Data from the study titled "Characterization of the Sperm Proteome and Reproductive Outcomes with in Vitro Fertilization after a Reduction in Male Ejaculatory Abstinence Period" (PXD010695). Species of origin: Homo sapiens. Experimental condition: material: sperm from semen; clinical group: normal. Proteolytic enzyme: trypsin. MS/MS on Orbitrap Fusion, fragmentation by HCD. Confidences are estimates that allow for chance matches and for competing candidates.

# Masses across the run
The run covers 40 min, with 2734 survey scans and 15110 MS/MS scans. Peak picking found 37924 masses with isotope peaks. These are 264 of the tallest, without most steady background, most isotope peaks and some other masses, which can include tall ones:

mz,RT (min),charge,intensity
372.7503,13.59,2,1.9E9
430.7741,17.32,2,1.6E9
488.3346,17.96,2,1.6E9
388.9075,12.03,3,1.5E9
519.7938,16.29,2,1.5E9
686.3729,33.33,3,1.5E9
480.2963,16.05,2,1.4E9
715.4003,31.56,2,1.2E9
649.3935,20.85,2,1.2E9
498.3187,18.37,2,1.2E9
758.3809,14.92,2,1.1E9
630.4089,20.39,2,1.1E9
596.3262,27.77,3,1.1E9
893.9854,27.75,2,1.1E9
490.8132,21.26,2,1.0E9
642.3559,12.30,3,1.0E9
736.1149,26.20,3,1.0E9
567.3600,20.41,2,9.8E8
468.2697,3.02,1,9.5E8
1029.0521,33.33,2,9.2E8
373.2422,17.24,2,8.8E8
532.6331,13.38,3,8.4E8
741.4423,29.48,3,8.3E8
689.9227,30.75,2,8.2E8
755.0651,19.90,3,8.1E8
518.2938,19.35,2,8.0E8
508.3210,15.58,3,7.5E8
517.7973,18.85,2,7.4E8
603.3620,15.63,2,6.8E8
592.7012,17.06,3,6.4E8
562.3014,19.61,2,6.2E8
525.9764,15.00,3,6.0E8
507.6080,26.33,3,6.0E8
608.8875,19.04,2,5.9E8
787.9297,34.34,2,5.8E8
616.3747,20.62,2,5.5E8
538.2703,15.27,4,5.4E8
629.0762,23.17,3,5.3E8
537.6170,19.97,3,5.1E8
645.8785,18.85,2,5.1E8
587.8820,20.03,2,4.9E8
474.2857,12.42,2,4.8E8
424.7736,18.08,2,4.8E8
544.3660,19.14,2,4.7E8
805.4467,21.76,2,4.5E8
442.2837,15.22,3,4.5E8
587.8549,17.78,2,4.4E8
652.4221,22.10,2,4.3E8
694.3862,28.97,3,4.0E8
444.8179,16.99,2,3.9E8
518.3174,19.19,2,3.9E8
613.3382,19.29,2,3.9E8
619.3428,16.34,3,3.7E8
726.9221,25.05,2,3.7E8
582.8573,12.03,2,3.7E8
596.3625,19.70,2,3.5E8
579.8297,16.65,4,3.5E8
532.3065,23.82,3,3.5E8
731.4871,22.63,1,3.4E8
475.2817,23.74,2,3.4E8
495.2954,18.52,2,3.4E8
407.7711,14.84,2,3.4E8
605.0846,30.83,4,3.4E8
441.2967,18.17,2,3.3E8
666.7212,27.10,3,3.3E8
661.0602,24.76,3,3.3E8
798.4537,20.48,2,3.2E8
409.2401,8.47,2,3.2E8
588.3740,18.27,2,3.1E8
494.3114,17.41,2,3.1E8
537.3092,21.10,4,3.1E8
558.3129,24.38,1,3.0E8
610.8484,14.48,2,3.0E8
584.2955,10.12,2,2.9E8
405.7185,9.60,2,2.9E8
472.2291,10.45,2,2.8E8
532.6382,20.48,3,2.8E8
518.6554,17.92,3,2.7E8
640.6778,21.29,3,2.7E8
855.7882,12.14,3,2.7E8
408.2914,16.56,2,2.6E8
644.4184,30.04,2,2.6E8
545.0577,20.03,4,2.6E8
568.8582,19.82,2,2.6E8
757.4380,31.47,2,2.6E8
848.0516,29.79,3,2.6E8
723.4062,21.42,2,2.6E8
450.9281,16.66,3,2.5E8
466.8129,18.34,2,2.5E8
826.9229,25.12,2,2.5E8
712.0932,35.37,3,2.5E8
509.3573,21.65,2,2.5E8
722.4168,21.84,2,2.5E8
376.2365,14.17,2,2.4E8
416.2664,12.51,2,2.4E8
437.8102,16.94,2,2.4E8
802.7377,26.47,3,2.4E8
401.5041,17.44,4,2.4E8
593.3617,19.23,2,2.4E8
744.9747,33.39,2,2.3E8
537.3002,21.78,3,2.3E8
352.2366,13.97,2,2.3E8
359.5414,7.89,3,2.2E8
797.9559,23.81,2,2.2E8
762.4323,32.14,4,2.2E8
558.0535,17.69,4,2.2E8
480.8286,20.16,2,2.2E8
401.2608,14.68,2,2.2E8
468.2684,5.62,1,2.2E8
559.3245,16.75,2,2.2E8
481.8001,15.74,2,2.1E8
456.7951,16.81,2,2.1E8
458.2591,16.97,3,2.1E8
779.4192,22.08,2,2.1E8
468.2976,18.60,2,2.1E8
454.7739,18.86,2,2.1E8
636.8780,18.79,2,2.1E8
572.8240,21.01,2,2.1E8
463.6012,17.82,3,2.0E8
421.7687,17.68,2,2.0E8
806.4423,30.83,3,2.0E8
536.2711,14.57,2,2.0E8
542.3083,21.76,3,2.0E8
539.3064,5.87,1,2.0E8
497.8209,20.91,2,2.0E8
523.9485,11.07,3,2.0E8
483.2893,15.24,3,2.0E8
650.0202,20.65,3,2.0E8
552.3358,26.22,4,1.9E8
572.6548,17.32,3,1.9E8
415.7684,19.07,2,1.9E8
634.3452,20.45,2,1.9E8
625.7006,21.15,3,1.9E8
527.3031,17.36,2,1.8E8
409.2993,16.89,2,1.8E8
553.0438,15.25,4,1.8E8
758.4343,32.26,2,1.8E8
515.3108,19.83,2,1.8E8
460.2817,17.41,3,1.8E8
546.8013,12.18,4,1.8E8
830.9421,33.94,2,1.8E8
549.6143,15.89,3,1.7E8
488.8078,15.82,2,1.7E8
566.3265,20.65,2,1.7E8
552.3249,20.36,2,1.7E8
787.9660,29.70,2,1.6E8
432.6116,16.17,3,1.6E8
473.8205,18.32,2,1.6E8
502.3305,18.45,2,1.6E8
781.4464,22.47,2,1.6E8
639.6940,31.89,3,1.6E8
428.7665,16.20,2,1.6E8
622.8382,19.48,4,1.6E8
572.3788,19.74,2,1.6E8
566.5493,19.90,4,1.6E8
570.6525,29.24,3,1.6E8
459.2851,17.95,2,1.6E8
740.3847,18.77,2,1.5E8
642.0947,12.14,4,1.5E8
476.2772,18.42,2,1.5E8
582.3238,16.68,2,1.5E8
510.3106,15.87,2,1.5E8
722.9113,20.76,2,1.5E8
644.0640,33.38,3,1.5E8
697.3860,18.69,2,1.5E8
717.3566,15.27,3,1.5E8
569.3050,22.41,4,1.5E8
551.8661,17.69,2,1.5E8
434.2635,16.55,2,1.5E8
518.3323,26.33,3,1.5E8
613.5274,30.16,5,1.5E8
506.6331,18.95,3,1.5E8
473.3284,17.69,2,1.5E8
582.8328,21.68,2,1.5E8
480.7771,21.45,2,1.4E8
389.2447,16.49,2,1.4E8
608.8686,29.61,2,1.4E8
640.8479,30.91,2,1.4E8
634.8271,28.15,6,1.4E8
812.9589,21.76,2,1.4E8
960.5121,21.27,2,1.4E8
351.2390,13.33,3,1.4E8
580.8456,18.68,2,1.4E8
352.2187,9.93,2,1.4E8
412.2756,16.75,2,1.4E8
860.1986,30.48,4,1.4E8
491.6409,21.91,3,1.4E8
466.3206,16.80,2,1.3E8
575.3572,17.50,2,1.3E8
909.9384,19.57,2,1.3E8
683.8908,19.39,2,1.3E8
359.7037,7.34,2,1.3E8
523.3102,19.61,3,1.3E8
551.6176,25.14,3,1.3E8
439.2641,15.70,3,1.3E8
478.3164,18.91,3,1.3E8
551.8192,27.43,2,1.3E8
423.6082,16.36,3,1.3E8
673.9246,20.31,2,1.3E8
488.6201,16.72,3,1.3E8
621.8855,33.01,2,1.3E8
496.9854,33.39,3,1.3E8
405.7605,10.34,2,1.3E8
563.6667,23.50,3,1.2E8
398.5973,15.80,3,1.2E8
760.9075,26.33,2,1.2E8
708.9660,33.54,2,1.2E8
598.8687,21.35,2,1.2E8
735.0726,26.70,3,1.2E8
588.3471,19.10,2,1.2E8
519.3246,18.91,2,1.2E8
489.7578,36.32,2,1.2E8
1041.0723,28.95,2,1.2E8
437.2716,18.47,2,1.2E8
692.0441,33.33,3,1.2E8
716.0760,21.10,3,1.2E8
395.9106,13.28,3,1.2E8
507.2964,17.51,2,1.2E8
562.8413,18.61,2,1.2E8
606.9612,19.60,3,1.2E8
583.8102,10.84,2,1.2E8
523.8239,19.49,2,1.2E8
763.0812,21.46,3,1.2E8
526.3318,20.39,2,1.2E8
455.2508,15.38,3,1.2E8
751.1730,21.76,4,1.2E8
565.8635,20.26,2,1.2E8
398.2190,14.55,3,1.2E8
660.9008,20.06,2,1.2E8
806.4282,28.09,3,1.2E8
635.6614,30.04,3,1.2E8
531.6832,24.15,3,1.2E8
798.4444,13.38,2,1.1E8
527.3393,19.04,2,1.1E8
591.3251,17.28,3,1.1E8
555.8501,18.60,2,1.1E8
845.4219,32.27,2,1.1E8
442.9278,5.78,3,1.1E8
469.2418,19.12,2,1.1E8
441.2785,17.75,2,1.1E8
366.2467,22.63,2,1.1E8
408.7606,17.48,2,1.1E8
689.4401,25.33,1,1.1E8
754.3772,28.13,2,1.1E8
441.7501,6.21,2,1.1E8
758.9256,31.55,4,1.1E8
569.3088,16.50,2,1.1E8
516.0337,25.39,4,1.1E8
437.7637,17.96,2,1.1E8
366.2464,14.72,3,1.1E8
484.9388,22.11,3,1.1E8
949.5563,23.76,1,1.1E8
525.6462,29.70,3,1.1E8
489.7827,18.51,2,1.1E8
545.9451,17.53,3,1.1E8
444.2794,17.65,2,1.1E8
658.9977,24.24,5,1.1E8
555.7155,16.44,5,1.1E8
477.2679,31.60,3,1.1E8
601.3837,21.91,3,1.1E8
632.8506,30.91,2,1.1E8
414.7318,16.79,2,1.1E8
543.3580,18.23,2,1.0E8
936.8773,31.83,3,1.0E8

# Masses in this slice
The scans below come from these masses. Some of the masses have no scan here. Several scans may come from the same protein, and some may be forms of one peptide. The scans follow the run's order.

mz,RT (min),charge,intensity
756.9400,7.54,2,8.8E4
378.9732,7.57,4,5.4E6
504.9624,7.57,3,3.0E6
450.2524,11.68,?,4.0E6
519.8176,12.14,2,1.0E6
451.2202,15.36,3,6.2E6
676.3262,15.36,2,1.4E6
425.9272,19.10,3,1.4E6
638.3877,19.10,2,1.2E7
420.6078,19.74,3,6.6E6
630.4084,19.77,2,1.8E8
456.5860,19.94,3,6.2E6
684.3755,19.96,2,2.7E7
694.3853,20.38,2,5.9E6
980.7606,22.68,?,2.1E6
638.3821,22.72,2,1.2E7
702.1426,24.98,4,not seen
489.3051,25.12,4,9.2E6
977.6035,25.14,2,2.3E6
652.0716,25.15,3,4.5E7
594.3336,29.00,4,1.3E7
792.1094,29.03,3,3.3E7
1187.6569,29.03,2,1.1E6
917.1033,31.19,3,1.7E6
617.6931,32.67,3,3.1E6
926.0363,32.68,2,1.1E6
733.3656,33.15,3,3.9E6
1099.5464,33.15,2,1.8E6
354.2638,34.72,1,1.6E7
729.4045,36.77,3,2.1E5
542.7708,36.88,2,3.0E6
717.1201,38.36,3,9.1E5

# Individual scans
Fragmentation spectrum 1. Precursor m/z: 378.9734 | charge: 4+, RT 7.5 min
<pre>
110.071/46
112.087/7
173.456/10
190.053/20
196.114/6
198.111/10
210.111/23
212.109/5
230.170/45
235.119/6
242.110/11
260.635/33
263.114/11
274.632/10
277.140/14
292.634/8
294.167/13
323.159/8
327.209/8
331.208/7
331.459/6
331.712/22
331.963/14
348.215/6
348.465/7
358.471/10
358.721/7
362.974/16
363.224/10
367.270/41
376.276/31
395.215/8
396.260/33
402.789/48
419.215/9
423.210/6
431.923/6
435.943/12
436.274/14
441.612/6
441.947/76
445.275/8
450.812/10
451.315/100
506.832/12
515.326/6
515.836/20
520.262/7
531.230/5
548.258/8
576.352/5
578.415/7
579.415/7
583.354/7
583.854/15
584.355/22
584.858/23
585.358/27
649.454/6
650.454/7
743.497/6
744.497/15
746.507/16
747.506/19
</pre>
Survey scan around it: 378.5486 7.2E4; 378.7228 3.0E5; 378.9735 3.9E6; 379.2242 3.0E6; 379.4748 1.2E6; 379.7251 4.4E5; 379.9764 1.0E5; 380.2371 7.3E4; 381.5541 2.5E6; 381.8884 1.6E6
Rank 1: [+42.0106]-M[+15.9949]HREPAK[+229.1629]K[+229.1629]
Certainty: 0.99
Identified fragments: 110.07 is Imm-H | 112.09 is Imm-R-NH3 | 190.05 is b1 | 230.17 is cleaved tag | 242.11 is b3^2+ | 263.11 is b2-CH4SO | 294.17 is internal-HR | 331.71 is y7^4+ | 331.96 is y7^4+ isotope | 362.97 is p-CH4SO^4+ | 363.22 is p-CH4SO^4+ isotope | 367.27 is y2^2+ | 376.28 is y1 | 396.26 is y6^3+ | 402.79 is y3^2+ | 419.22 is b3-CH4SO | 423.21 is internal-HRE | 441.95 is y7^3+ | 451.32 is y4^2+ | 506.83 is y5-H2O^2+ | 515.84 is y5^2+ | 520.26 is internal-HREP | 548.26 is b4-CH4SO

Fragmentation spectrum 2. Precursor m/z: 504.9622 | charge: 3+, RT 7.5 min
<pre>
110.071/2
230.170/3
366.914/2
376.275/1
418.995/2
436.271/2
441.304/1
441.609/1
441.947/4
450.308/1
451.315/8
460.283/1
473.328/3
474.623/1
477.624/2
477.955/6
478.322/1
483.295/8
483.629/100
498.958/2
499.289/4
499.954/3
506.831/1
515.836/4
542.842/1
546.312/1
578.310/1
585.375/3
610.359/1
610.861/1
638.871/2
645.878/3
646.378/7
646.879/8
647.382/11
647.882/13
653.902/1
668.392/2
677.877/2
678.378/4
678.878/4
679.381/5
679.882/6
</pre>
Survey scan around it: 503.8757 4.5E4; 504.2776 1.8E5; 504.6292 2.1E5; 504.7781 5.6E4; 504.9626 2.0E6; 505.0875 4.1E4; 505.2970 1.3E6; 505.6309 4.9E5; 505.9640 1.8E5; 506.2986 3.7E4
Same neutral mass as scan 1, at another charge and at about the same time. Recurring here: that scan's y1, y4^2+, y5^2+ and y7^3+.
Rank 1: [+42.0106]-M[+15.9949]HREPAK[+229.1629]K[+229.1629]
Certainty: 0.90
Identified fragments: 110.07 is Imm-H | 230.17 is cleaved tag | 376.28 is y1 | 441.95 is y7^3+ | 451.32 is y4^2+ | 483.63 is p-CH4SO^3+ | 498.96 is p-H2O^3+ | 499.29 is p-NH3^3+ | 506.83 is y5-H2O^2+ | 515.84 is y5^2+ | 585.38 is y6-NH3^2+ | 653.90 is y7-NH3^2+

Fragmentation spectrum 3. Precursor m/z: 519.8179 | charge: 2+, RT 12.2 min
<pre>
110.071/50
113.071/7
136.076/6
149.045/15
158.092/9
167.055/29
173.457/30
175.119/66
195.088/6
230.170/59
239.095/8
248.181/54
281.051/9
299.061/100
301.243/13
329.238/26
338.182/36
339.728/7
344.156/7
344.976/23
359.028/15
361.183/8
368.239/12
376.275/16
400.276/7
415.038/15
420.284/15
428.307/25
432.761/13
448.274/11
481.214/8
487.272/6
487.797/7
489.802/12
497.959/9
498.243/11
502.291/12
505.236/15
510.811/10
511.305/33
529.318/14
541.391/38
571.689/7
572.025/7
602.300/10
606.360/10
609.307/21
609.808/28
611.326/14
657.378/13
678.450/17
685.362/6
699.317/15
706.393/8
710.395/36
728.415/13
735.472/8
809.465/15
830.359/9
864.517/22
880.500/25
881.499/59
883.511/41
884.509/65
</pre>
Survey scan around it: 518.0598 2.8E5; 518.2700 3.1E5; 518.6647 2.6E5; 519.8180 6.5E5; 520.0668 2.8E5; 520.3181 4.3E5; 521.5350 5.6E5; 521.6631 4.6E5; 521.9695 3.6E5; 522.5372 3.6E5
Rank 1: [+229.1629]-VVLHGER
Certainty: 0.99
Identified fragments: 110.07 is Imm-H | 158.09 is y1-NH3 | 175.12 is y1 | 230.17 is cleaved tag | 301.24 is a1 | 329.24 is b1 | 339.73 is b4^2+ | 344.16 is y3-NH3 | 361.18 is y3 | 368.24 is b5^2+ | 428.31 is b2 | 432.76 is b6^2+ | 481.21 is y4-NH3 | 498.24 is y4 | 510.81 is p-H2O^2+ | 511.31 is p-NH3^2+ | 541.39 is b3 | 611.33 is y5 | 678.45 is b4 | 710.40 is y6 | 735.47 is b5 | 864.52 is b6

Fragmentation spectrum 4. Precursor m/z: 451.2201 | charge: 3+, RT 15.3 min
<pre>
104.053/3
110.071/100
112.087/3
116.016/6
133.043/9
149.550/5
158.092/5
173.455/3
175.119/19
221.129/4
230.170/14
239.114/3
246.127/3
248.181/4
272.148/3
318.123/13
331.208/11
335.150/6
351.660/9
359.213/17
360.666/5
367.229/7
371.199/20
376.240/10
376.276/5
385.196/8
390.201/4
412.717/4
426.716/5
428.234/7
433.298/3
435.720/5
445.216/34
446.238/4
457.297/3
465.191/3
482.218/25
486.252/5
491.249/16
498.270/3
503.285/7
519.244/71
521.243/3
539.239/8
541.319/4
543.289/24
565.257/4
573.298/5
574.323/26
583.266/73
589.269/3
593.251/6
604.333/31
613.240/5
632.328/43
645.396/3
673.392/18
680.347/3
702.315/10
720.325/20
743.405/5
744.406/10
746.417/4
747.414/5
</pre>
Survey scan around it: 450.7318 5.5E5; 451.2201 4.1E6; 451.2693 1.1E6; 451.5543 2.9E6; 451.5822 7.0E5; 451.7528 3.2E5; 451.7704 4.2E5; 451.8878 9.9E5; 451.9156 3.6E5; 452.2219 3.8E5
Rank 1: [+229.1629]-EC[+57.0215]LHTFC[+57.0215]R
Certainty: 0.99
Identified fragments: 110.07 is Imm-H | 112.09 is Imm-R-NH3 | 133.04 is Imm-C(cam) | 158.09 is y1-NH3 | 175.12 is y1 | 230.17 is cleaved tag | 239.11 is internal-HT | 318.12 is y2-NH3 | 335.15 is y2 | 351.66 is y5-H2O^2+ | 359.21 is b1 | 360.67 is y5^2+ | 385.20 is b4^2+ | 426.72 is b5-H2O^2+ | 435.72 is b5^2+ | 445.22 is p-H2O^3+ | 465.19 is y3-NH3 | 482.22 is y3 | 491.25 is a2 | 519.24 is b2 | 565.26 is y4-H2O | 583.27 is y4 | 589.27 is b7^2+ | 604.33 is a3 | 632.33 is b3 | 702.32 is y5-H2O | 720.33 is y5

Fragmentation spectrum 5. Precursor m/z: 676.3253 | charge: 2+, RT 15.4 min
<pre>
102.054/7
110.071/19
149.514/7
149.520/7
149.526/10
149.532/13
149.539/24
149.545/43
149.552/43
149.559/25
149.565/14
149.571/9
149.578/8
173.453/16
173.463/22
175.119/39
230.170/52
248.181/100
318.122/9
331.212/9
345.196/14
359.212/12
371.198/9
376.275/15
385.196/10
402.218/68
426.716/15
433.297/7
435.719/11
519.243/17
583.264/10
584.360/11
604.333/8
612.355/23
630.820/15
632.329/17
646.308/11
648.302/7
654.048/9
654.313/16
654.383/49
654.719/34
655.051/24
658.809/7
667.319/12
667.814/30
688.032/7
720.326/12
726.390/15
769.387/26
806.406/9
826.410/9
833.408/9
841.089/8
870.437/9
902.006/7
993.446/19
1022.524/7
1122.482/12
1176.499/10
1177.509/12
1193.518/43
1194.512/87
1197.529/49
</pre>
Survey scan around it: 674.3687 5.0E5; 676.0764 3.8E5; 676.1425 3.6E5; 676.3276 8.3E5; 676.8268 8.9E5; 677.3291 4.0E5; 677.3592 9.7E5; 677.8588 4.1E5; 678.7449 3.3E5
Same neutral mass as scan 4, at another charge and at about the same time. Recurring here: scan 4's b1, b2, b3, b4^2+, b5^2+, y1, y4 and y5.
Rank 1: [+229.1629]-EC[+57.0215]LHTFC[+57.0215]R
Certainty: 0.99
Identified fragments: 102.05 is Imm-E | 110.07 is Imm-H | 175.12 is y1 | 230.17 is cleaved tag | 318.12 is y2-NH3 | 359.21 is b1 | 385.20 is b4^2+ | 426.72 is b5-H2O^2+ | 435.72 is b5^2+ | 519.24 is b2 | 583.26 is y4 | 604.33 is a3 | 632.33 is b3 | 667.32 is p-H2O^2+ | 667.81 is p-NH3^2+ | 720.33 is y5 | 769.39 is b4 | 833.41 is y6 | 870.44 is b5 | 993.45 is y7

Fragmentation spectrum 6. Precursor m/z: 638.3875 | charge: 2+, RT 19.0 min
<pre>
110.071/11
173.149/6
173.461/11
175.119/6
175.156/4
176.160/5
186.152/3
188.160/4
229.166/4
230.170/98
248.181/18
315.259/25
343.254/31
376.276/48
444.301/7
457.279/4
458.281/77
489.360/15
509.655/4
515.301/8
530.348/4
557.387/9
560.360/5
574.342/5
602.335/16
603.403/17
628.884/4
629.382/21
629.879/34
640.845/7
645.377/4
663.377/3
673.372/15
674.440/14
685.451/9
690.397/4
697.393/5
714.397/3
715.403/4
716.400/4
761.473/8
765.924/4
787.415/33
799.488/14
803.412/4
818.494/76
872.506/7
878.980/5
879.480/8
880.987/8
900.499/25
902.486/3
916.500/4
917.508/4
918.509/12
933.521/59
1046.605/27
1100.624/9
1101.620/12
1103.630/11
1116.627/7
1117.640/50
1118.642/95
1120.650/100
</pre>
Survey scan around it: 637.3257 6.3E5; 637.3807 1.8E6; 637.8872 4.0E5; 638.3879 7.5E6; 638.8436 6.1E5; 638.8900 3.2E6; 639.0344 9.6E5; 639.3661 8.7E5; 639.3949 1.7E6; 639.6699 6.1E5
Rank 1: [+229.1629]-IDGSANLK[+229.1629]
Certainty: 0.99
Identified fragments: 230.17 is cleaved tag | 315.26 is a1 | 343.25 is b1 | 376.28 is y1 | 458.28 is b2 | 489.36 is y2 | 515.30 is b3 | 574.34 is a4 | 602.34 is b4 | 603.40 is y3 | 629.38 is p-H2O^2+ | 629.88 is p-NH3^2+ | 645.38 is a5 | 673.37 is b5 | 674.44 is y4 | 761.47 is y5 | 787.42 is b6 | 818.49 is y6 | 872.51 is a7 | 900.50 is b7 | 916.50 is y7-NH3 | 917.51 is y7-NH3 isotope | 933.52 is y7

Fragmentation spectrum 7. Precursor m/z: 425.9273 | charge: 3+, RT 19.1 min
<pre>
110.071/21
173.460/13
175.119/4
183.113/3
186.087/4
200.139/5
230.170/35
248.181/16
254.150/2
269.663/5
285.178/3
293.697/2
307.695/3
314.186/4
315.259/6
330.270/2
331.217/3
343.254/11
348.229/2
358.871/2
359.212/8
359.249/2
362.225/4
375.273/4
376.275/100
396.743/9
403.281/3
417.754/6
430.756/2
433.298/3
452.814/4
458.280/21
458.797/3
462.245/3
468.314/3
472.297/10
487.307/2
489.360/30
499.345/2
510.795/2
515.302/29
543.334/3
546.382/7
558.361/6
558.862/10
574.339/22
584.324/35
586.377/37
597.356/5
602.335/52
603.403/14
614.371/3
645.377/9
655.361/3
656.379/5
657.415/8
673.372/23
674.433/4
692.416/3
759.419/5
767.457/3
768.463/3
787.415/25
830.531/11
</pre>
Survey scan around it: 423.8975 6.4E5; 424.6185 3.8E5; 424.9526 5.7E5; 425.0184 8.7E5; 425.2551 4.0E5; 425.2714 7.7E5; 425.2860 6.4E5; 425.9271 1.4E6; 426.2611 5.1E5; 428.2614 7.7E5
Same neutral mass as scan 6, in a different charge state and at about the same time. The peaks in common include that scan's b3, b4, b5, b6, y1, y2, y3 and y4.
Rank 1: [+229.1629]-IDGSANLK[+229.1629]
Certainty: 0.99
Identified fragments: 186.09 is internal-AN | 230.17 is cleaved tag | 315.26 is a1 | 343.25 is b1 | 359.25 is y1-NH3 | 376.28 is y1 | 458.28 is b2 | 487.31 is a3 | 489.36 is y2 | 515.30 is b3 | 574.34 is a4 | 584.32 is b4-H2O | 586.38 is y3-NH3 | 602.34 is b4 | 603.40 is y3 | 645.38 is a5 | 655.36 is b5-H2O | 657.42 is y4-NH3 | 673.37 is b5 | 674.43 is y4 | 759.42 is a6 | 787.42 is b6

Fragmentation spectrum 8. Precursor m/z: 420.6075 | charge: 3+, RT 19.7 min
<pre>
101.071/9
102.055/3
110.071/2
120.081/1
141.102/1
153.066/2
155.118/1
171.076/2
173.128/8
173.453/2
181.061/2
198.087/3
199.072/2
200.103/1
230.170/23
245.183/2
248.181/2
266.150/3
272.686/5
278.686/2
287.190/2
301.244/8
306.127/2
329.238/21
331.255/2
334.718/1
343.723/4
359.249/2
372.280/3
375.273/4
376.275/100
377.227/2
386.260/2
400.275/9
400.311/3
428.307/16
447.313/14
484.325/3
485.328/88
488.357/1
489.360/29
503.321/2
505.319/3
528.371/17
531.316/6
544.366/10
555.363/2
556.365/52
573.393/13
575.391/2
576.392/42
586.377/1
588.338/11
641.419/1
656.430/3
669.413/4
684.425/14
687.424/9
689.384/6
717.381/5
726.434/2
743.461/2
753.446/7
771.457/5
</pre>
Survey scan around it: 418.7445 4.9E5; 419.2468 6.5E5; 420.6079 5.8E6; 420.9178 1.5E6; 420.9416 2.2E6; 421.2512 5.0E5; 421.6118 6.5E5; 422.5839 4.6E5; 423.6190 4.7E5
Rank 1: [+229.1629]-VVGAQSLK[+229.1629]
Certainty: 0.99
Identified fragments: 101.07 is Imm-Q | 200.10 is internal-AQ | 230.17 is cleaved tag | 245.18 is y2^2+ | 301.24 is a1 | 329.24 is b1 | 343.72 is y4-H2O^2+ | 359.25 is y1-NH3 | 376.28 is y1 | 400.31 is a2 | 428.31 is b2 | 485.33 is b3 | 489.36 is y2 | 528.37 is a4 | 556.37 is b4 | 576.39 is y3 | 656.43 is a5 | 684.43 is b5 | 687.42 is y4-NH3 | 743.46 is a6 | 753.45 is b6-H2O | 771.46 is b6

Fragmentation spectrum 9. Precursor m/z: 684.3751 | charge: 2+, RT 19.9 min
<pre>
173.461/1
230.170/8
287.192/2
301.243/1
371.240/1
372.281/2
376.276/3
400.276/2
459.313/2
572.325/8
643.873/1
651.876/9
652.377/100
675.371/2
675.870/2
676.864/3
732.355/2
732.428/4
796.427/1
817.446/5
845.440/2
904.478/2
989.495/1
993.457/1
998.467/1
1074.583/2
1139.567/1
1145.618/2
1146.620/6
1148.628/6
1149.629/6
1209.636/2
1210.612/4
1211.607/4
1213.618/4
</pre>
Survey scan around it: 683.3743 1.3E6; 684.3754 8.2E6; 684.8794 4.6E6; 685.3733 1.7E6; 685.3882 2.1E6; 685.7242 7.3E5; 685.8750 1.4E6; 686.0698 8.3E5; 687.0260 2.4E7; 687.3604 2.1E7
Rank 1: [+229.1629]-GLGDC[+57.0215]IM[+15.9949]K[+229.1629]
Certainty: 0.90
Identified fragments: 230.17 is cleaved tag | 287.19 is b1 | 372.28 is a2 | 376.28 is y1 | 400.28 is b2 | 459.31 is y2-CH4SO | 572.33 is b4 | 652.38 is p-CH4SO^2+ | 675.37 is p-H2O^2+ | 675.87 is p-H2O^2+ isotope | 732.36 is b5 | 732.43 is y4-CH4SO | 796.43 is y4 | 817.45 is a6 | 845.44 is b6 | 904.48 is y6-CH4SO

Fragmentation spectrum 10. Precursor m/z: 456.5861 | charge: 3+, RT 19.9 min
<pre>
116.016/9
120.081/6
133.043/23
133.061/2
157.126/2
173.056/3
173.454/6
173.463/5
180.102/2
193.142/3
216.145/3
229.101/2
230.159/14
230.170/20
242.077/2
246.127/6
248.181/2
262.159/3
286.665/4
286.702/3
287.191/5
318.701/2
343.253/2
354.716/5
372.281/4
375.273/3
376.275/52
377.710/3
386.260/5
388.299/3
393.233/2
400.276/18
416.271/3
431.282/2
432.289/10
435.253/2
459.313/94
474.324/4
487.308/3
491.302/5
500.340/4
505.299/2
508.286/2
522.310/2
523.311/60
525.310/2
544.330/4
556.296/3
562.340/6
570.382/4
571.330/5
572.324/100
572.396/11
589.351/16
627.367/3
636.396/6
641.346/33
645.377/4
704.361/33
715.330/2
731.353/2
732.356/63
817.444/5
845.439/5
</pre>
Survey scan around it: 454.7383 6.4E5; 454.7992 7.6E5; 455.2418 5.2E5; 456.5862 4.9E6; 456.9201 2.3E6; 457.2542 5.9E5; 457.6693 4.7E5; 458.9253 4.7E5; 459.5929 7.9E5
The same neutral mass as scan 9, in a different charge state and at about the same time. Shared peaks include that scan's b1, b2, b4, b5, b6 and y1.
Rank 1: [+229.1629]-GLGDC[+57.0215]IM[+15.9949]K[+229.1629]
Certainty: 0.99
Identified fragments: 133.04 is Imm-C(cam) | 173.06 is internal-GD | 230.16 is y2-CH4SO^2+ | 230.17 is cleaved tag | 262.16 is y2^2+ | 286.70 is y3-CH4SO^2+ | 287.19 is b1 | 318.70 is y3^2+ | 372.28 is a2 | 376.28 is y1 | 400.28 is b2 | 435.25 is p-CH4SO^3+ | 459.31 is y2-CH4SO | 505.30 is y2-H2O | 523.31 is y2 | 544.33 is a4 | 572.32 is b4 | 572.40 is y3-CH4SO | 636.40 is y3 | 704.36 is a5 | 732.36 is b5 | 817.44 is a6 | 845.44 is b6

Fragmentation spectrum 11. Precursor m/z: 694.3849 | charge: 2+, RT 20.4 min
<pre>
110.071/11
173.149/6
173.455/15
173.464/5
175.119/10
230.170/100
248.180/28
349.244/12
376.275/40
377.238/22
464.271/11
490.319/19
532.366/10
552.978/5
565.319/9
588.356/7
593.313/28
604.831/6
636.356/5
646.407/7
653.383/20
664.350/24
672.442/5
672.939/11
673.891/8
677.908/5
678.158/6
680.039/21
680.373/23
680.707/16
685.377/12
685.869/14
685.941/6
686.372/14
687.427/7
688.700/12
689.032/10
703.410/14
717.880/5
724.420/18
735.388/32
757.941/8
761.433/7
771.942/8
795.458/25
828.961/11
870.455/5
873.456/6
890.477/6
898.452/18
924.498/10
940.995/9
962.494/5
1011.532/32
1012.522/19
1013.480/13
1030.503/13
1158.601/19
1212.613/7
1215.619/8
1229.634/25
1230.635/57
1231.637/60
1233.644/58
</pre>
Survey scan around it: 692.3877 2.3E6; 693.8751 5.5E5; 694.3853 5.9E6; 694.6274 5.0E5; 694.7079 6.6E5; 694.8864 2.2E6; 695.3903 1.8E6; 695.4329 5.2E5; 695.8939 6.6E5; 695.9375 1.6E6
Rank 1: [+229.1629]-FSEAAYNK[+229.1629]
Certainty: 0.99
Identified fragments: 230.17 is cleaved tag | 349.24 is a1 | 376.28 is y1 | 377.24 is b1 | 464.27 is b2 | 490.32 is y2 | 565.32 is a3 | 593.31 is b3 | 636.36 is y3-NH3 | 653.38 is y3 | 664.35 is b4 | 685.38 is p-H2O^2+ | 685.87 is p-NH3^2+ | 686.37 is p-NH3^2+ isotope | 724.42 is y4 | 735.39 is b5 | 795.46 is y5 | 870.46 is a6 | 898.45 is b6 | 924.50 is y6 | 1011.53 is y7

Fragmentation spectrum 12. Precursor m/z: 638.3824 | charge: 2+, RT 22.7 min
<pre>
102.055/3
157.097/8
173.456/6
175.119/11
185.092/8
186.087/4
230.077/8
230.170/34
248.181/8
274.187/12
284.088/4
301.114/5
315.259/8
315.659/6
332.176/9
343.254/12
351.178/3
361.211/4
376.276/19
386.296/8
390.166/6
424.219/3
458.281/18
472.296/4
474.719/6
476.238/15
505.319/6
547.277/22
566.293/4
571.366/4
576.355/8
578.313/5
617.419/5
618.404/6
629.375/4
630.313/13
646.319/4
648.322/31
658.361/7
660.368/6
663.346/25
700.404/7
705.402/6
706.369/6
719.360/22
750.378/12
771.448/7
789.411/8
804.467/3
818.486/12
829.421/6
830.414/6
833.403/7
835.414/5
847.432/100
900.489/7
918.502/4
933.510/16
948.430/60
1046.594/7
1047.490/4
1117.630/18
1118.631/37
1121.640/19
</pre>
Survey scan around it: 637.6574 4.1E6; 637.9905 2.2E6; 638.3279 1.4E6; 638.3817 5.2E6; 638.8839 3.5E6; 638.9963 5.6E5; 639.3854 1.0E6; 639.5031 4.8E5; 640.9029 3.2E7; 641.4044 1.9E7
Rank 1: [+229.1629]-IDLEAEK[+229.1629]
Certainty: 0.99
Identified fragments: 102.06 is Imm-E | 230.17 is cleaved tag | 315.26 is a1 | 343.25 is b1 | 376.28 is y1 | 458.28 is b2 | 505.32 is y2 | 571.37 is b3 | 576.36 is y3 | 629.38 is p-H2O^2+ | 700.40 is b4 | 705.40 is y4 | 771.45 is b5 | 818.49 is y5 | 900.49 is b6 | 933.51 is y6

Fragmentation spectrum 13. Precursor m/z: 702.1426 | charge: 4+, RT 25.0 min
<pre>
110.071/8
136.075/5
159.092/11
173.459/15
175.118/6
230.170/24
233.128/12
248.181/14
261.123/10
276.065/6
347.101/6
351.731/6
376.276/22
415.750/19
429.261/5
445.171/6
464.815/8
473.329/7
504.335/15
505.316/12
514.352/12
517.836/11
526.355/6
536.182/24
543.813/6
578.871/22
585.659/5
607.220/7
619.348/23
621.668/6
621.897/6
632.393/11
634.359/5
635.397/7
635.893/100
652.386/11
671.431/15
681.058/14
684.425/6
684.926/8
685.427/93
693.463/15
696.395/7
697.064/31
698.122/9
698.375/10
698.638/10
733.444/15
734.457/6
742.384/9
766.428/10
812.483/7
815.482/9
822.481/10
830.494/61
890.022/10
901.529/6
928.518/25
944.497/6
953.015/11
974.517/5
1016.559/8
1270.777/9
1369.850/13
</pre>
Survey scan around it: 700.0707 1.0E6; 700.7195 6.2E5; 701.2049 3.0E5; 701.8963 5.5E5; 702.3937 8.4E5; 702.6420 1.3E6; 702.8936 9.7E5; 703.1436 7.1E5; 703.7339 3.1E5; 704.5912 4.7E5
Rank 1: [+229.1629]-K[+229.1629]DLLVENVPYC[+57.0215]DAPTQK[+229.1629]Q
Certainty: 0.99
Identified fragments: 136.08 is Imm-Y | 230.17 is cleaved tag | 233.13 is internal-PY-CO | 261.12 is internal-PY | 276.07 is internal-C[+57.0215]D | 347.10 is internal-C[+57.0215]DA | 351.73 is b2^2+ | 415.75 is y5^2+ | 464.82 is b4^2+ | 504.34 is y2 | 514.35 is b5^2+ | 536.18 is internal-PYC[+57.0215]D | 578.87 is b6^2+ | 607.22 is internal-PYC[+57.0215]DA | 632.39 is y3 | 635.89 is b7^2+ | 684.43 is internal-PTQK[+229.1629] | 685.43 is b8^2+ | 733.44 is y4 | 812.48 is y5-H2O | 815.48 is b10^2+ | 830.49 is y5 | 901.53 is y6 | 944.50 is b12-NH3^2+ | 953.02 is b12^2+ | 1016.56 is y7 | 1270.78 is b7 | 1369.85 is b8

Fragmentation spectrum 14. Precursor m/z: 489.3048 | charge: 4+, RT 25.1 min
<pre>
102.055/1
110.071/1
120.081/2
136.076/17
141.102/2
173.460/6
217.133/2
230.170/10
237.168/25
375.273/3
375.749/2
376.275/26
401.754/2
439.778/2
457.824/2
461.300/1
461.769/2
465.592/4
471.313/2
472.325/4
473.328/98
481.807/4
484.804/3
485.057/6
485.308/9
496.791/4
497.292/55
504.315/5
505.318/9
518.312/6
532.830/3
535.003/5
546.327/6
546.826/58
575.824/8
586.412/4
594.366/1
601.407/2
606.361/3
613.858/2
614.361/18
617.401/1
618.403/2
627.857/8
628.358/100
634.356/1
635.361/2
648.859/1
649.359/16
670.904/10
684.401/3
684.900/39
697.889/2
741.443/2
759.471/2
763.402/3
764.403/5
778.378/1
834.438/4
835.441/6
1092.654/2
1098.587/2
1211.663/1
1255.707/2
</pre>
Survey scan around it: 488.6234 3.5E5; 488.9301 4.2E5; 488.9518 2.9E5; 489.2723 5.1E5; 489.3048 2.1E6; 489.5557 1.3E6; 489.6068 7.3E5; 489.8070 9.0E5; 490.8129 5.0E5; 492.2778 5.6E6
Rank 1: [+229.1629]-YK[+229.1629]QDVYLLPK[+229.1629]
Certainty: 0.99
Identified fragments: 136.08 is Imm-Y | 230.17 is cleaved tag | 237.17 is y2^2+ | 375.75 is b2^2+ | 376.28 is y1 | 439.78 is b3^2+ | 473.33 is y2 | 484.80 is p-H2O^4+ | 485.06 is p-H2O^4+ isotope | 485.31 is p-H2O^4+ 2nd isotope | 497.29 is b4^2+ | 546.83 is b5^2+ | 586.41 is y3 | 628.36 is b6^2+ | 684.90 is b7^2+ | 741.44 is b8^2+ | 1092.65 is b5 | 1255.71 is b6

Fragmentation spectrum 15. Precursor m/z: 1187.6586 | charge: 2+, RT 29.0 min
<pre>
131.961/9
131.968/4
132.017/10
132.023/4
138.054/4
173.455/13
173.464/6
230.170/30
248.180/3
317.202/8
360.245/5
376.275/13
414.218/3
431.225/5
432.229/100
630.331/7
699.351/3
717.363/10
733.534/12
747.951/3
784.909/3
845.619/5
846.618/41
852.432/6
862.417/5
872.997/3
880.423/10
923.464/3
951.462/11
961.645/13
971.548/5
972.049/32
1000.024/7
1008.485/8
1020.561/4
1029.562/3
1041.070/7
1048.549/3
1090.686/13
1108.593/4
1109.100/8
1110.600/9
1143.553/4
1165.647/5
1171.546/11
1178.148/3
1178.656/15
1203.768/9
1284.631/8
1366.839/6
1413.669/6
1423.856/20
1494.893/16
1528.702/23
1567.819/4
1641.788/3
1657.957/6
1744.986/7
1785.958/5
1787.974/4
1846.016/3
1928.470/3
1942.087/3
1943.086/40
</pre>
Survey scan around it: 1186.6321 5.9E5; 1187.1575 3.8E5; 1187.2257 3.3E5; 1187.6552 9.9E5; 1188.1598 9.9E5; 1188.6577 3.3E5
Rank 1: [+229.1629]-SDPTSYAGYIEDLK[+229.1629]K[+229.1629]
Certainty: 0.99
Identified fragments: 230.17 is cleaved tag | 317.20 is b1 | 376.28 is y1 | 414.22 is b2-H2O | 432.23 is b2 | 630.33 is b4 | 699.35 is b5-H2O | 717.36 is b5 | 733.53 is y2 | 747.95 is y9^2+ | 846.62 is y3 | 852.43 is a6 | 862.42 is b6-H2O | 873.00 is y11^2+ | 880.42 is b6 | 923.46 is a7 | 951.46 is b7 | 961.65 is y4 | 972.05 is y13^2+ | 1000.02 is b14^2+ | 1008.49 is b8 | 1020.56 is y14-H2O^2+ | 1029.56 is y14^2+ | 1090.69 is y5 | 1143.55 is a9 | 1171.55 is b9 | 1178.66 is p-H2O^2+ | 1203.77 is y6 | 1284.63 is b10 | 1366.84 is y7 | 1413.67 is b11 | 1423.86 is y8 | 1494.89 is y9 | 1528.70 is b12 | 1641.79 is b13 | 1657.96 is y10 | 1744.99 is y11 | 1943.09 is y13

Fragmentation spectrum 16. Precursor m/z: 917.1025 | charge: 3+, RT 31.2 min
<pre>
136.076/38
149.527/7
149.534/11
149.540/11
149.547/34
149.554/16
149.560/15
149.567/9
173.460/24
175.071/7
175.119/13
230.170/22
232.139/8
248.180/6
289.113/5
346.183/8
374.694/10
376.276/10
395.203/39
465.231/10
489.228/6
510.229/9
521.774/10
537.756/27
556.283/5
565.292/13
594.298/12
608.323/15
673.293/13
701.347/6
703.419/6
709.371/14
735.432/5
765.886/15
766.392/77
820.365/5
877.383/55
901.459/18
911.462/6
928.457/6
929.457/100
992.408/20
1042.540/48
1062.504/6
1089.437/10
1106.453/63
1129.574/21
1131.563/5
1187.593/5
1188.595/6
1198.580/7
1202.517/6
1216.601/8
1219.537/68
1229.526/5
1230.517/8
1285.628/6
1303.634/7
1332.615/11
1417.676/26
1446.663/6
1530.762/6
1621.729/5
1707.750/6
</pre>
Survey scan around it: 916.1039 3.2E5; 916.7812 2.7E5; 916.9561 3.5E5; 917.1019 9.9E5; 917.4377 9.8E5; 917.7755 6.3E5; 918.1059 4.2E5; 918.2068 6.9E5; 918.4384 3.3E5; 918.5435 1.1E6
Rank 1: [+229.1629]-YSQTGYLSSSNIINDGFYDYGR
Certainty: 0.99
Identified fragments: 136.08 is Imm-Y | 175.07 is internal-SS | 175.12 is y1 | 230.17 is cleaved tag | 232.14 is y2 | 289.11 is internal-SSN | 395.20 is y3 | 510.23 is y4 | 608.32 is b3 | 673.29 is y5 | 709.37 is b4 | 766.39 is b5 | 820.37 is y6 | 877.38 is y7 | 901.46 is a6 | 929.46 is b6 | 992.41 is y8 | 1042.54 is b7 | 1106.45 is y9 | 1129.57 is b8 | 1202.52 is y10-NH3 | 1216.60 is b9 | 1219.54 is y10 | 1285.63 is b10-H2O | 1303.63 is b10 | 1332.62 is y11 | 1417.68 is b11 | 1446.66 is y12 | 1530.76 is b12 | 1707.75 is y15

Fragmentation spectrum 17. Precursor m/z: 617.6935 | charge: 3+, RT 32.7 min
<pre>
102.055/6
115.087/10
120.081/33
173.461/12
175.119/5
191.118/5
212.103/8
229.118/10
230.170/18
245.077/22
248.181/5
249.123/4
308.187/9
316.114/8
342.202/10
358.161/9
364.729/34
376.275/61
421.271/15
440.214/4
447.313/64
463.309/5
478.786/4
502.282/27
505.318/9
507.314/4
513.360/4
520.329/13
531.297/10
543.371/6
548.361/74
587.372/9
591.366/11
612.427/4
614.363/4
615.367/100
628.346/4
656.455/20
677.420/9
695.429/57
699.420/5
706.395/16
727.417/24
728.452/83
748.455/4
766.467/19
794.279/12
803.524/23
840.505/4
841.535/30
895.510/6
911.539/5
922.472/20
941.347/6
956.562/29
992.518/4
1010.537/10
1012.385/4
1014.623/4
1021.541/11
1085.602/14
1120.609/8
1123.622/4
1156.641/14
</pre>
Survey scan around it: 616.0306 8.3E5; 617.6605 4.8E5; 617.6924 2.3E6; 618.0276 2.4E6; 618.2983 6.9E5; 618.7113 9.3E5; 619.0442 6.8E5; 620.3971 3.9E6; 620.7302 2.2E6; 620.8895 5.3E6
Rank 1: [+229.1629]-SANILLDEAFTAK[+229.1629]
Certainty: 0.99
Identified fragments: 102.06 is Imm-E | 120.08 is Imm-F | 229.12 is internal-LD | 230.17 is cleaved tag | 245.08 is internal-DE | 249.12 is internal-FT | 316.11 is internal-DEA | 342.20 is internal-LLD | 358.16 is internal-LDE | 376.28 is y1 | 447.31 is y2 | 502.28 is b3 | 548.36 is y3 | 587.37 is a4 | 615.37 is b4 | 677.42 is y4-H2O | 695.43 is y4 | 728.45 is b5 | 748.46 is y5-H2O | 766.47 is y5 | 841.54 is b6 | 895.51 is y6 | 956.56 is b7 | 992.52 is y7-H2O | 1010.54 is y7 | 1085.60 is b8 | 1123.62 is y8 | 1156.64 is b9

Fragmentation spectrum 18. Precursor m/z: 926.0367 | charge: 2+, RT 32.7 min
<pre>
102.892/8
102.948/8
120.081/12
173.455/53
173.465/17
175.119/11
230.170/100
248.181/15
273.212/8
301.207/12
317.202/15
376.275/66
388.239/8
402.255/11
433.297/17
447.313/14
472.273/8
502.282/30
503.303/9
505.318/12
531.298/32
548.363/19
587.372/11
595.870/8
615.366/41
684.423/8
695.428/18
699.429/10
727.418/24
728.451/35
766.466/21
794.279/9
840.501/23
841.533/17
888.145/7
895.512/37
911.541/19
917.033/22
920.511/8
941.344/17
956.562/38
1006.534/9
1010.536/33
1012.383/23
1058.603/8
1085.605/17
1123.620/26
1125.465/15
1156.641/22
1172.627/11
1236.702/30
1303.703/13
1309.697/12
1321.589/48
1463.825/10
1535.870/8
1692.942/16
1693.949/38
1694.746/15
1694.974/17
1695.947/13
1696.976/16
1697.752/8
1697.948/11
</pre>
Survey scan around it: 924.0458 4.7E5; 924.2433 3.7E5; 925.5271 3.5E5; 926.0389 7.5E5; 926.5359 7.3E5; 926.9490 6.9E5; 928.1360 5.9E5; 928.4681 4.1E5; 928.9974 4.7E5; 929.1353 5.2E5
Same neutral mass as scan 17, in a different charge state and at about the same time. Shared peaks include scan 17's y1, y2, y3, y4, y5, y6, y7 and y8.
Rank 1: [+229.1629]-SANILLDEAFTAK[+229.1629]
Certainty: 0.99
Identified fragments: 120.08 is Imm-F | 230.17 is cleaved tag | 317.20 is b1 | 376.28 is y1 | 388.24 is b2 | 447.31 is y2 | 502.28 is b3 | 548.36 is y3 | 587.37 is a4 | 615.37 is b4 | 695.43 is y4 | 728.45 is b5 | 766.47 is y5 | 841.53 is b6 | 895.51 is y6 | 917.03 is p-H2O^2+ | 956.56 is b7 | 1010.54 is y7 | 1085.61 is b8 | 1123.62 is y8 | 1156.64 is b9 | 1236.70 is y9 | 1303.70 is b10 | 1463.83 is y11

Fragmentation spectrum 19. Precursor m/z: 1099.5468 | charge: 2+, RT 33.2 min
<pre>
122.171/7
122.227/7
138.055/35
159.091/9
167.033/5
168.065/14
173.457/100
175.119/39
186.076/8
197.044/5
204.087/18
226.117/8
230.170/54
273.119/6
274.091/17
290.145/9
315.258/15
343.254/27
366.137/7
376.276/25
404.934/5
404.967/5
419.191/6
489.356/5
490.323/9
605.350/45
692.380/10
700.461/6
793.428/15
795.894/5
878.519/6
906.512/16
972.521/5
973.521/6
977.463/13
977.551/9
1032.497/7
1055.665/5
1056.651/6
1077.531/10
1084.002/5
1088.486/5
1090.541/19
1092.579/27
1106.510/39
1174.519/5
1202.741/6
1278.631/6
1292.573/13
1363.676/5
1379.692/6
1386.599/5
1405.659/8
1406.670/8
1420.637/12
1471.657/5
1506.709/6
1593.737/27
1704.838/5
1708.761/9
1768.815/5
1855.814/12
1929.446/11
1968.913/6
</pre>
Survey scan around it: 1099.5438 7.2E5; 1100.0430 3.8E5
Rank 1: [+229.1629]-LFDSTIADEGTWTLEDR
Certainty: 0.99
Identified fragments: 159.09 is Imm-W | 175.12 is y1 | 230.17 is cleaved tag | 273.12 is y2-NH3 | 290.15 is y2 | 315.26 is a1 | 343.25 is b1 | 419.19 is y3 | 490.32 is b2 | 605.35 is b3 | 692.38 is b4 | 793.43 is b5 | 878.52 is a6 | 906.51 is b6 | 977.46 is y8 | 977.55 is b7 | 1088.49 is y9-H2O | 1090.54 is p-H2O^2+ | 1092.58 is b8 | 1106.51 is y9 | 1278.63 is b10 | 1292.57 is y11 | 1379.69 is b11 | 1405.66 is y12 | 1406.67 is y12 isotope | 1506.71 is y13 | 1593.74 is y14 | 1708.76 is y15 | 1855.81 is y16

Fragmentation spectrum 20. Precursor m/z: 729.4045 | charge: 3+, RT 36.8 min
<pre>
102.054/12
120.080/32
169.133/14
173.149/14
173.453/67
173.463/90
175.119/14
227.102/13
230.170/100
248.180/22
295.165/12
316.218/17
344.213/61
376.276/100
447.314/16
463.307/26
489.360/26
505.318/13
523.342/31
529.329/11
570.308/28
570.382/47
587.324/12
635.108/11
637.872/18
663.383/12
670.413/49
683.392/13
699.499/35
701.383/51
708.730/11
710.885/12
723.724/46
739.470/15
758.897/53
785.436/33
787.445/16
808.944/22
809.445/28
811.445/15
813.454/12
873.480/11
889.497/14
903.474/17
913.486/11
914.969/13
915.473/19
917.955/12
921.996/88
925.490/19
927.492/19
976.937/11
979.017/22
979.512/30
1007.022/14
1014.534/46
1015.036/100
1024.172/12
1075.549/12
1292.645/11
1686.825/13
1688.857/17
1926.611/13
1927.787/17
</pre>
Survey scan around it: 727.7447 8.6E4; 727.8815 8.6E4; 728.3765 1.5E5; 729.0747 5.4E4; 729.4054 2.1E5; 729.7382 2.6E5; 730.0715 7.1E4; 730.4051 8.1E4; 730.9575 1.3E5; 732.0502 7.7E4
Rank 1: [+229.1629]-NPELQNLLLDDFFK[+229.1629] plus a sodium ion in place of a proton (+21.982 Da), site not determined
Certainty: 0.90
Identified fragments: 102.05 is Imm-E | 120.08 is Imm-F | 230.17 is cleaved tag | 316.22 is a1 | 344.21 is b1 | 376.28 is y1 | 523.34 is y2 | 570.31 is b3 | 670.41 is y3 | 683.39 is b4 | 723.72 is p-NH3^3+ | 785.44 is y4 | 808.94 is y11^2+ | 809.45 is y11^2+ isotope | 811.45 is b5 | 873.48 is y12^2+ | 913.49 is y13-NH3^2+ | 922.00 is y13^2+ | 925.49 is b6

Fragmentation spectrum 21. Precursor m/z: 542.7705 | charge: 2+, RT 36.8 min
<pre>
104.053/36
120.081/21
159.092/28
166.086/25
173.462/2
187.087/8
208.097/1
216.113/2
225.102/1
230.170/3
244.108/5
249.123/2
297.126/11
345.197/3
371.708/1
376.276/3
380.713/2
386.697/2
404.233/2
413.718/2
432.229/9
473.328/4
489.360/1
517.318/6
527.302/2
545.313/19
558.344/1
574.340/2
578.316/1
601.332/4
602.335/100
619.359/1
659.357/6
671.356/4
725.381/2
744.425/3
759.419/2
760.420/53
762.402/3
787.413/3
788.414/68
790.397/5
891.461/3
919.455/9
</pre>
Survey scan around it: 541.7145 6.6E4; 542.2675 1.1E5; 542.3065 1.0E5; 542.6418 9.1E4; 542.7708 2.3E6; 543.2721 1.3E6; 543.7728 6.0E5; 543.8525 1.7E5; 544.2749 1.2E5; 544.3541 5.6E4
Rank 1: [+229.1629]-DSLGWMF
Certainty: 0.50
Also possible: [+229.1629]-DSIGWMF (0.50)
The sequence fits with Ile and with Leu.
Identified fragments under the best match: 104.05 is Imm-M | 120.08 is Imm-F | 159.09 is Imm-W | 166.09 is y1 | 216.11 is internal-GW-CO | 230.17 is cleaved tag | 244.11 is internal-GW | 297.13 is y2 | 345.20 is b1 | 404.23 is a2 | 432.23 is b2 | 517.32 is a3 | 527.30 is b3-H2O | 545.31 is b3 | 574.34 is a4 | 602.34 is b4 | 760.42 is a5 | 788.41 is b5 | 891.46 is a6 | 919.46 is b6

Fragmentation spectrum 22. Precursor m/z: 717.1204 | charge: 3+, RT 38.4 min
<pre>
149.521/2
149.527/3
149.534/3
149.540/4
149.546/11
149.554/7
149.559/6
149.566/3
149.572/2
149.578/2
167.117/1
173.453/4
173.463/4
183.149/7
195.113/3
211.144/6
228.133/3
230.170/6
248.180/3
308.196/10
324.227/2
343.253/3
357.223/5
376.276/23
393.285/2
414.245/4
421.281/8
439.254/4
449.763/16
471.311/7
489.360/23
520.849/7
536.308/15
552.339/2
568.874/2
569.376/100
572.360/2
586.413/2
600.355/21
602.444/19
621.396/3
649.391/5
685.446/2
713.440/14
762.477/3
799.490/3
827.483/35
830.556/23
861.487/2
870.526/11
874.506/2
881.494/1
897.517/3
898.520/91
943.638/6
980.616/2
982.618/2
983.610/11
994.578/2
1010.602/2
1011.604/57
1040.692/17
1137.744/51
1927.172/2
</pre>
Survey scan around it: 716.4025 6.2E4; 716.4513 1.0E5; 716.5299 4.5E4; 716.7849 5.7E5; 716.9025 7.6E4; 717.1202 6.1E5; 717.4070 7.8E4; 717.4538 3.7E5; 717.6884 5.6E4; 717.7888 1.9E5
Rank 1: [+229.1629]-LQELNAIPPILDLLK[+229.1629] selected as M+1
Certainty: 0.99
Identified fragments: 167.12 is internal-PP-CO | 183.15 is internal-IP-CO | 195.11 is internal-PP | 211.14 is internal-IP | 228.13 is internal-LN | 230.17 is cleaved tag | 308.20 is internal-IPP | 324.23 is internal-PIL | 343.25 is b1 | 376.28 is y1 | 421.28 is internal-IPPI | 439.25 is internal-PILD | 471.31 is b2 | 489.36 is y2 | 520.85 is y7^2+ | 536.31 is internal-PPILD | 552.34 is internal-PILDL | 569.38 is y8^2+ | 572.36 is a3 | 600.36 is b3 | 602.44 is y3 | 649.39 is internal-PPILDL | 685.45 is a4 | 713.44 is b4 | 799.49 is a5 | 827.48 is b5 | 830.56 is y5 | 870.53 is a6 | 881.49 is b6-NH3 | 898.52 is b6 | 943.64 is y6 | 983.61 is a7 | 994.58 is b7-NH3 | 1011.60 is b7 | 1040.69 is y7 | 1137.74 is y8

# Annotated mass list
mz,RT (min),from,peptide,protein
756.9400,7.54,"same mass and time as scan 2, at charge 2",[+42.0106]-M[+15.9949]HREPAK[+229.1629]K[+229.1629],SLC25A31
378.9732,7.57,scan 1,[+42.0106]-M[+15.9949]HREPAK[+229.1629]K[+229.1629],SLC25A31
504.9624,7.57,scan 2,[+42.0106]-M[+15.9949]HREPAK[+229.1629]K[+229.1629],SLC25A31
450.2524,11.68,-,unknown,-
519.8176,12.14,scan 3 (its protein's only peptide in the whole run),[+229.1629]-VVLHGER,DNASE1L1 (rests on one peptide)
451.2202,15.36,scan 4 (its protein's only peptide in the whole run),[+229.1629]-EC[+57.0215]LHTFC[+57.0215]R,RBCK1 (or a close relative) (rests on one peptide)
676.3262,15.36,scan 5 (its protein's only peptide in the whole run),[+229.1629]-EC[+57.0215]LHTFC[+57.0215]R,RBCK1 (or a close relative) (rests on one peptide)
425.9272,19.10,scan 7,[+229.1629]-IDGSANLK[+229.1629],ATP1B3
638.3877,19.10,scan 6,[+229.1629]-IDGSANLK[+229.1629],ATP1B3
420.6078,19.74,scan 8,[+229.1629]-VVGAQSLK[+229.1629],PGD
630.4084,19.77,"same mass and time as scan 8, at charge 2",[+229.1629]-VVGAQSLK[+229.1629],PGD
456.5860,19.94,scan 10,[+229.1629]-GLGDC[+57.0215]IM[+15.9949]K[+229.1629],SLC25A31
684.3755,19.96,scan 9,[+229.1629]-GLGDC[+57.0215]IM[+15.9949]K[+229.1629],SLC25A31
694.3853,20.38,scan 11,[+229.1629]-FSEAAYNK[+229.1629],ARMC3
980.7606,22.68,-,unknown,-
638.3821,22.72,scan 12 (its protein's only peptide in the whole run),[+229.1629]-IDLEAEK[+229.1629],NHLRC2 (rests on one peptide)
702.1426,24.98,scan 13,[+229.1629]-K[+229.1629]DLLVENVPYC[+57.0215]DAPTQK[+229.1629]Q,LYRM7
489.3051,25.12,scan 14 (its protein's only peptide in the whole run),[+229.1629]-YK[+229.1629]QDVYLLPK[+229.1629],AHCYL1 (or a close relative) (rests on one peptide)
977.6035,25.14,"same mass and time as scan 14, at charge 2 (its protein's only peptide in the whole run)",[+229.1629]-YK[+229.1629]QDVYLLPK[+229.1629],AHCYL1 (or a close relative) (rests on one peptide)
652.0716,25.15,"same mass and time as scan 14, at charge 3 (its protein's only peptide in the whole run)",[+229.1629]-YK[+229.1629]QDVYLLPK[+229.1629],AHCYL1 (or a close relative) (rests on one peptide)
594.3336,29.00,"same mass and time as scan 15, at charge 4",[+229.1629]-SDPTSYAGYIEDLK[+229.1629]K[+229.1629],ATP1B3
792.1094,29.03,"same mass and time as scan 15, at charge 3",[+229.1629]-SDPTSYAGYIEDLK[+229.1629]K[+229.1629],ATP1B3
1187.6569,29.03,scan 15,[+229.1629]-SDPTSYAGYIEDLK[+229.1629]K[+229.1629],ATP1B3
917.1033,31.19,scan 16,[+229.1629]-YSQTGYLSSSNIINDGFYDYGR,ARMC3
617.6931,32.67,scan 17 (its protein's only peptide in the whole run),[+229.1629]-SANILLDEAFTAK[+229.1629],IRAK4 (rests on one peptide)
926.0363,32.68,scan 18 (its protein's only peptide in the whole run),[+229.1629]-SANILLDEAFTAK[+229.1629],IRAK4 (rests on one peptide)
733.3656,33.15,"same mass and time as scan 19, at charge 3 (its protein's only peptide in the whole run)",[+229.1629]-LFDSTIADEGTWTLEDR,NUDCD2 (rests on one peptide)
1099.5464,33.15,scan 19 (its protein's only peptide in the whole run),[+229.1629]-LFDSTIADEGTWTLEDR,NUDCD2 (rests on one peptide)
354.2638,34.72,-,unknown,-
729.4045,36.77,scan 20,[+229.1629]-NPELQNLLLDDFFK[+229.1629] with a sodium ion in place of a proton (+21.982 Da) (unlocalised),PGD
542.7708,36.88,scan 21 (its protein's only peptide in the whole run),[+229.1629]-DSLGWMF (I or L uncertain),SPOCK3 (or a close relative) (rests on one peptide)
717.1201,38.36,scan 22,[+229.1629]-LQELNAIPPILDLLK[+229.1629] selected as M+1,ARMC3

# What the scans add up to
- Scans 1, 2, 9 and 10: 2 peptides of ADP/ATP translocase 4 (SLC25A31, Q9H0C2). These scans cover residues 1-8 and 168-175 of its 315 residues.
- Scans 6, 7 and 15: 2 peptides of Sodium/potassium-transporting ATPase subunit beta-3 (ATP1B3, P54709). These scans cover residues 98-112 and 252-259 of its 279 residues.
- Scans 8 and 20: 2 peptides of 6-phosphogluconate dehydrogenase, decarboxylating (PGD, P52209). These scans cover residues 52-59 and 383-396 of its 483 residues.
- Scans 11, 16 and 22: 3 peptides of Armadillo repeat-containing protein 3 (ARMC3, Q5W041). These scans cover residues 187-201, 539-546 and 556-577 of its 872 residues.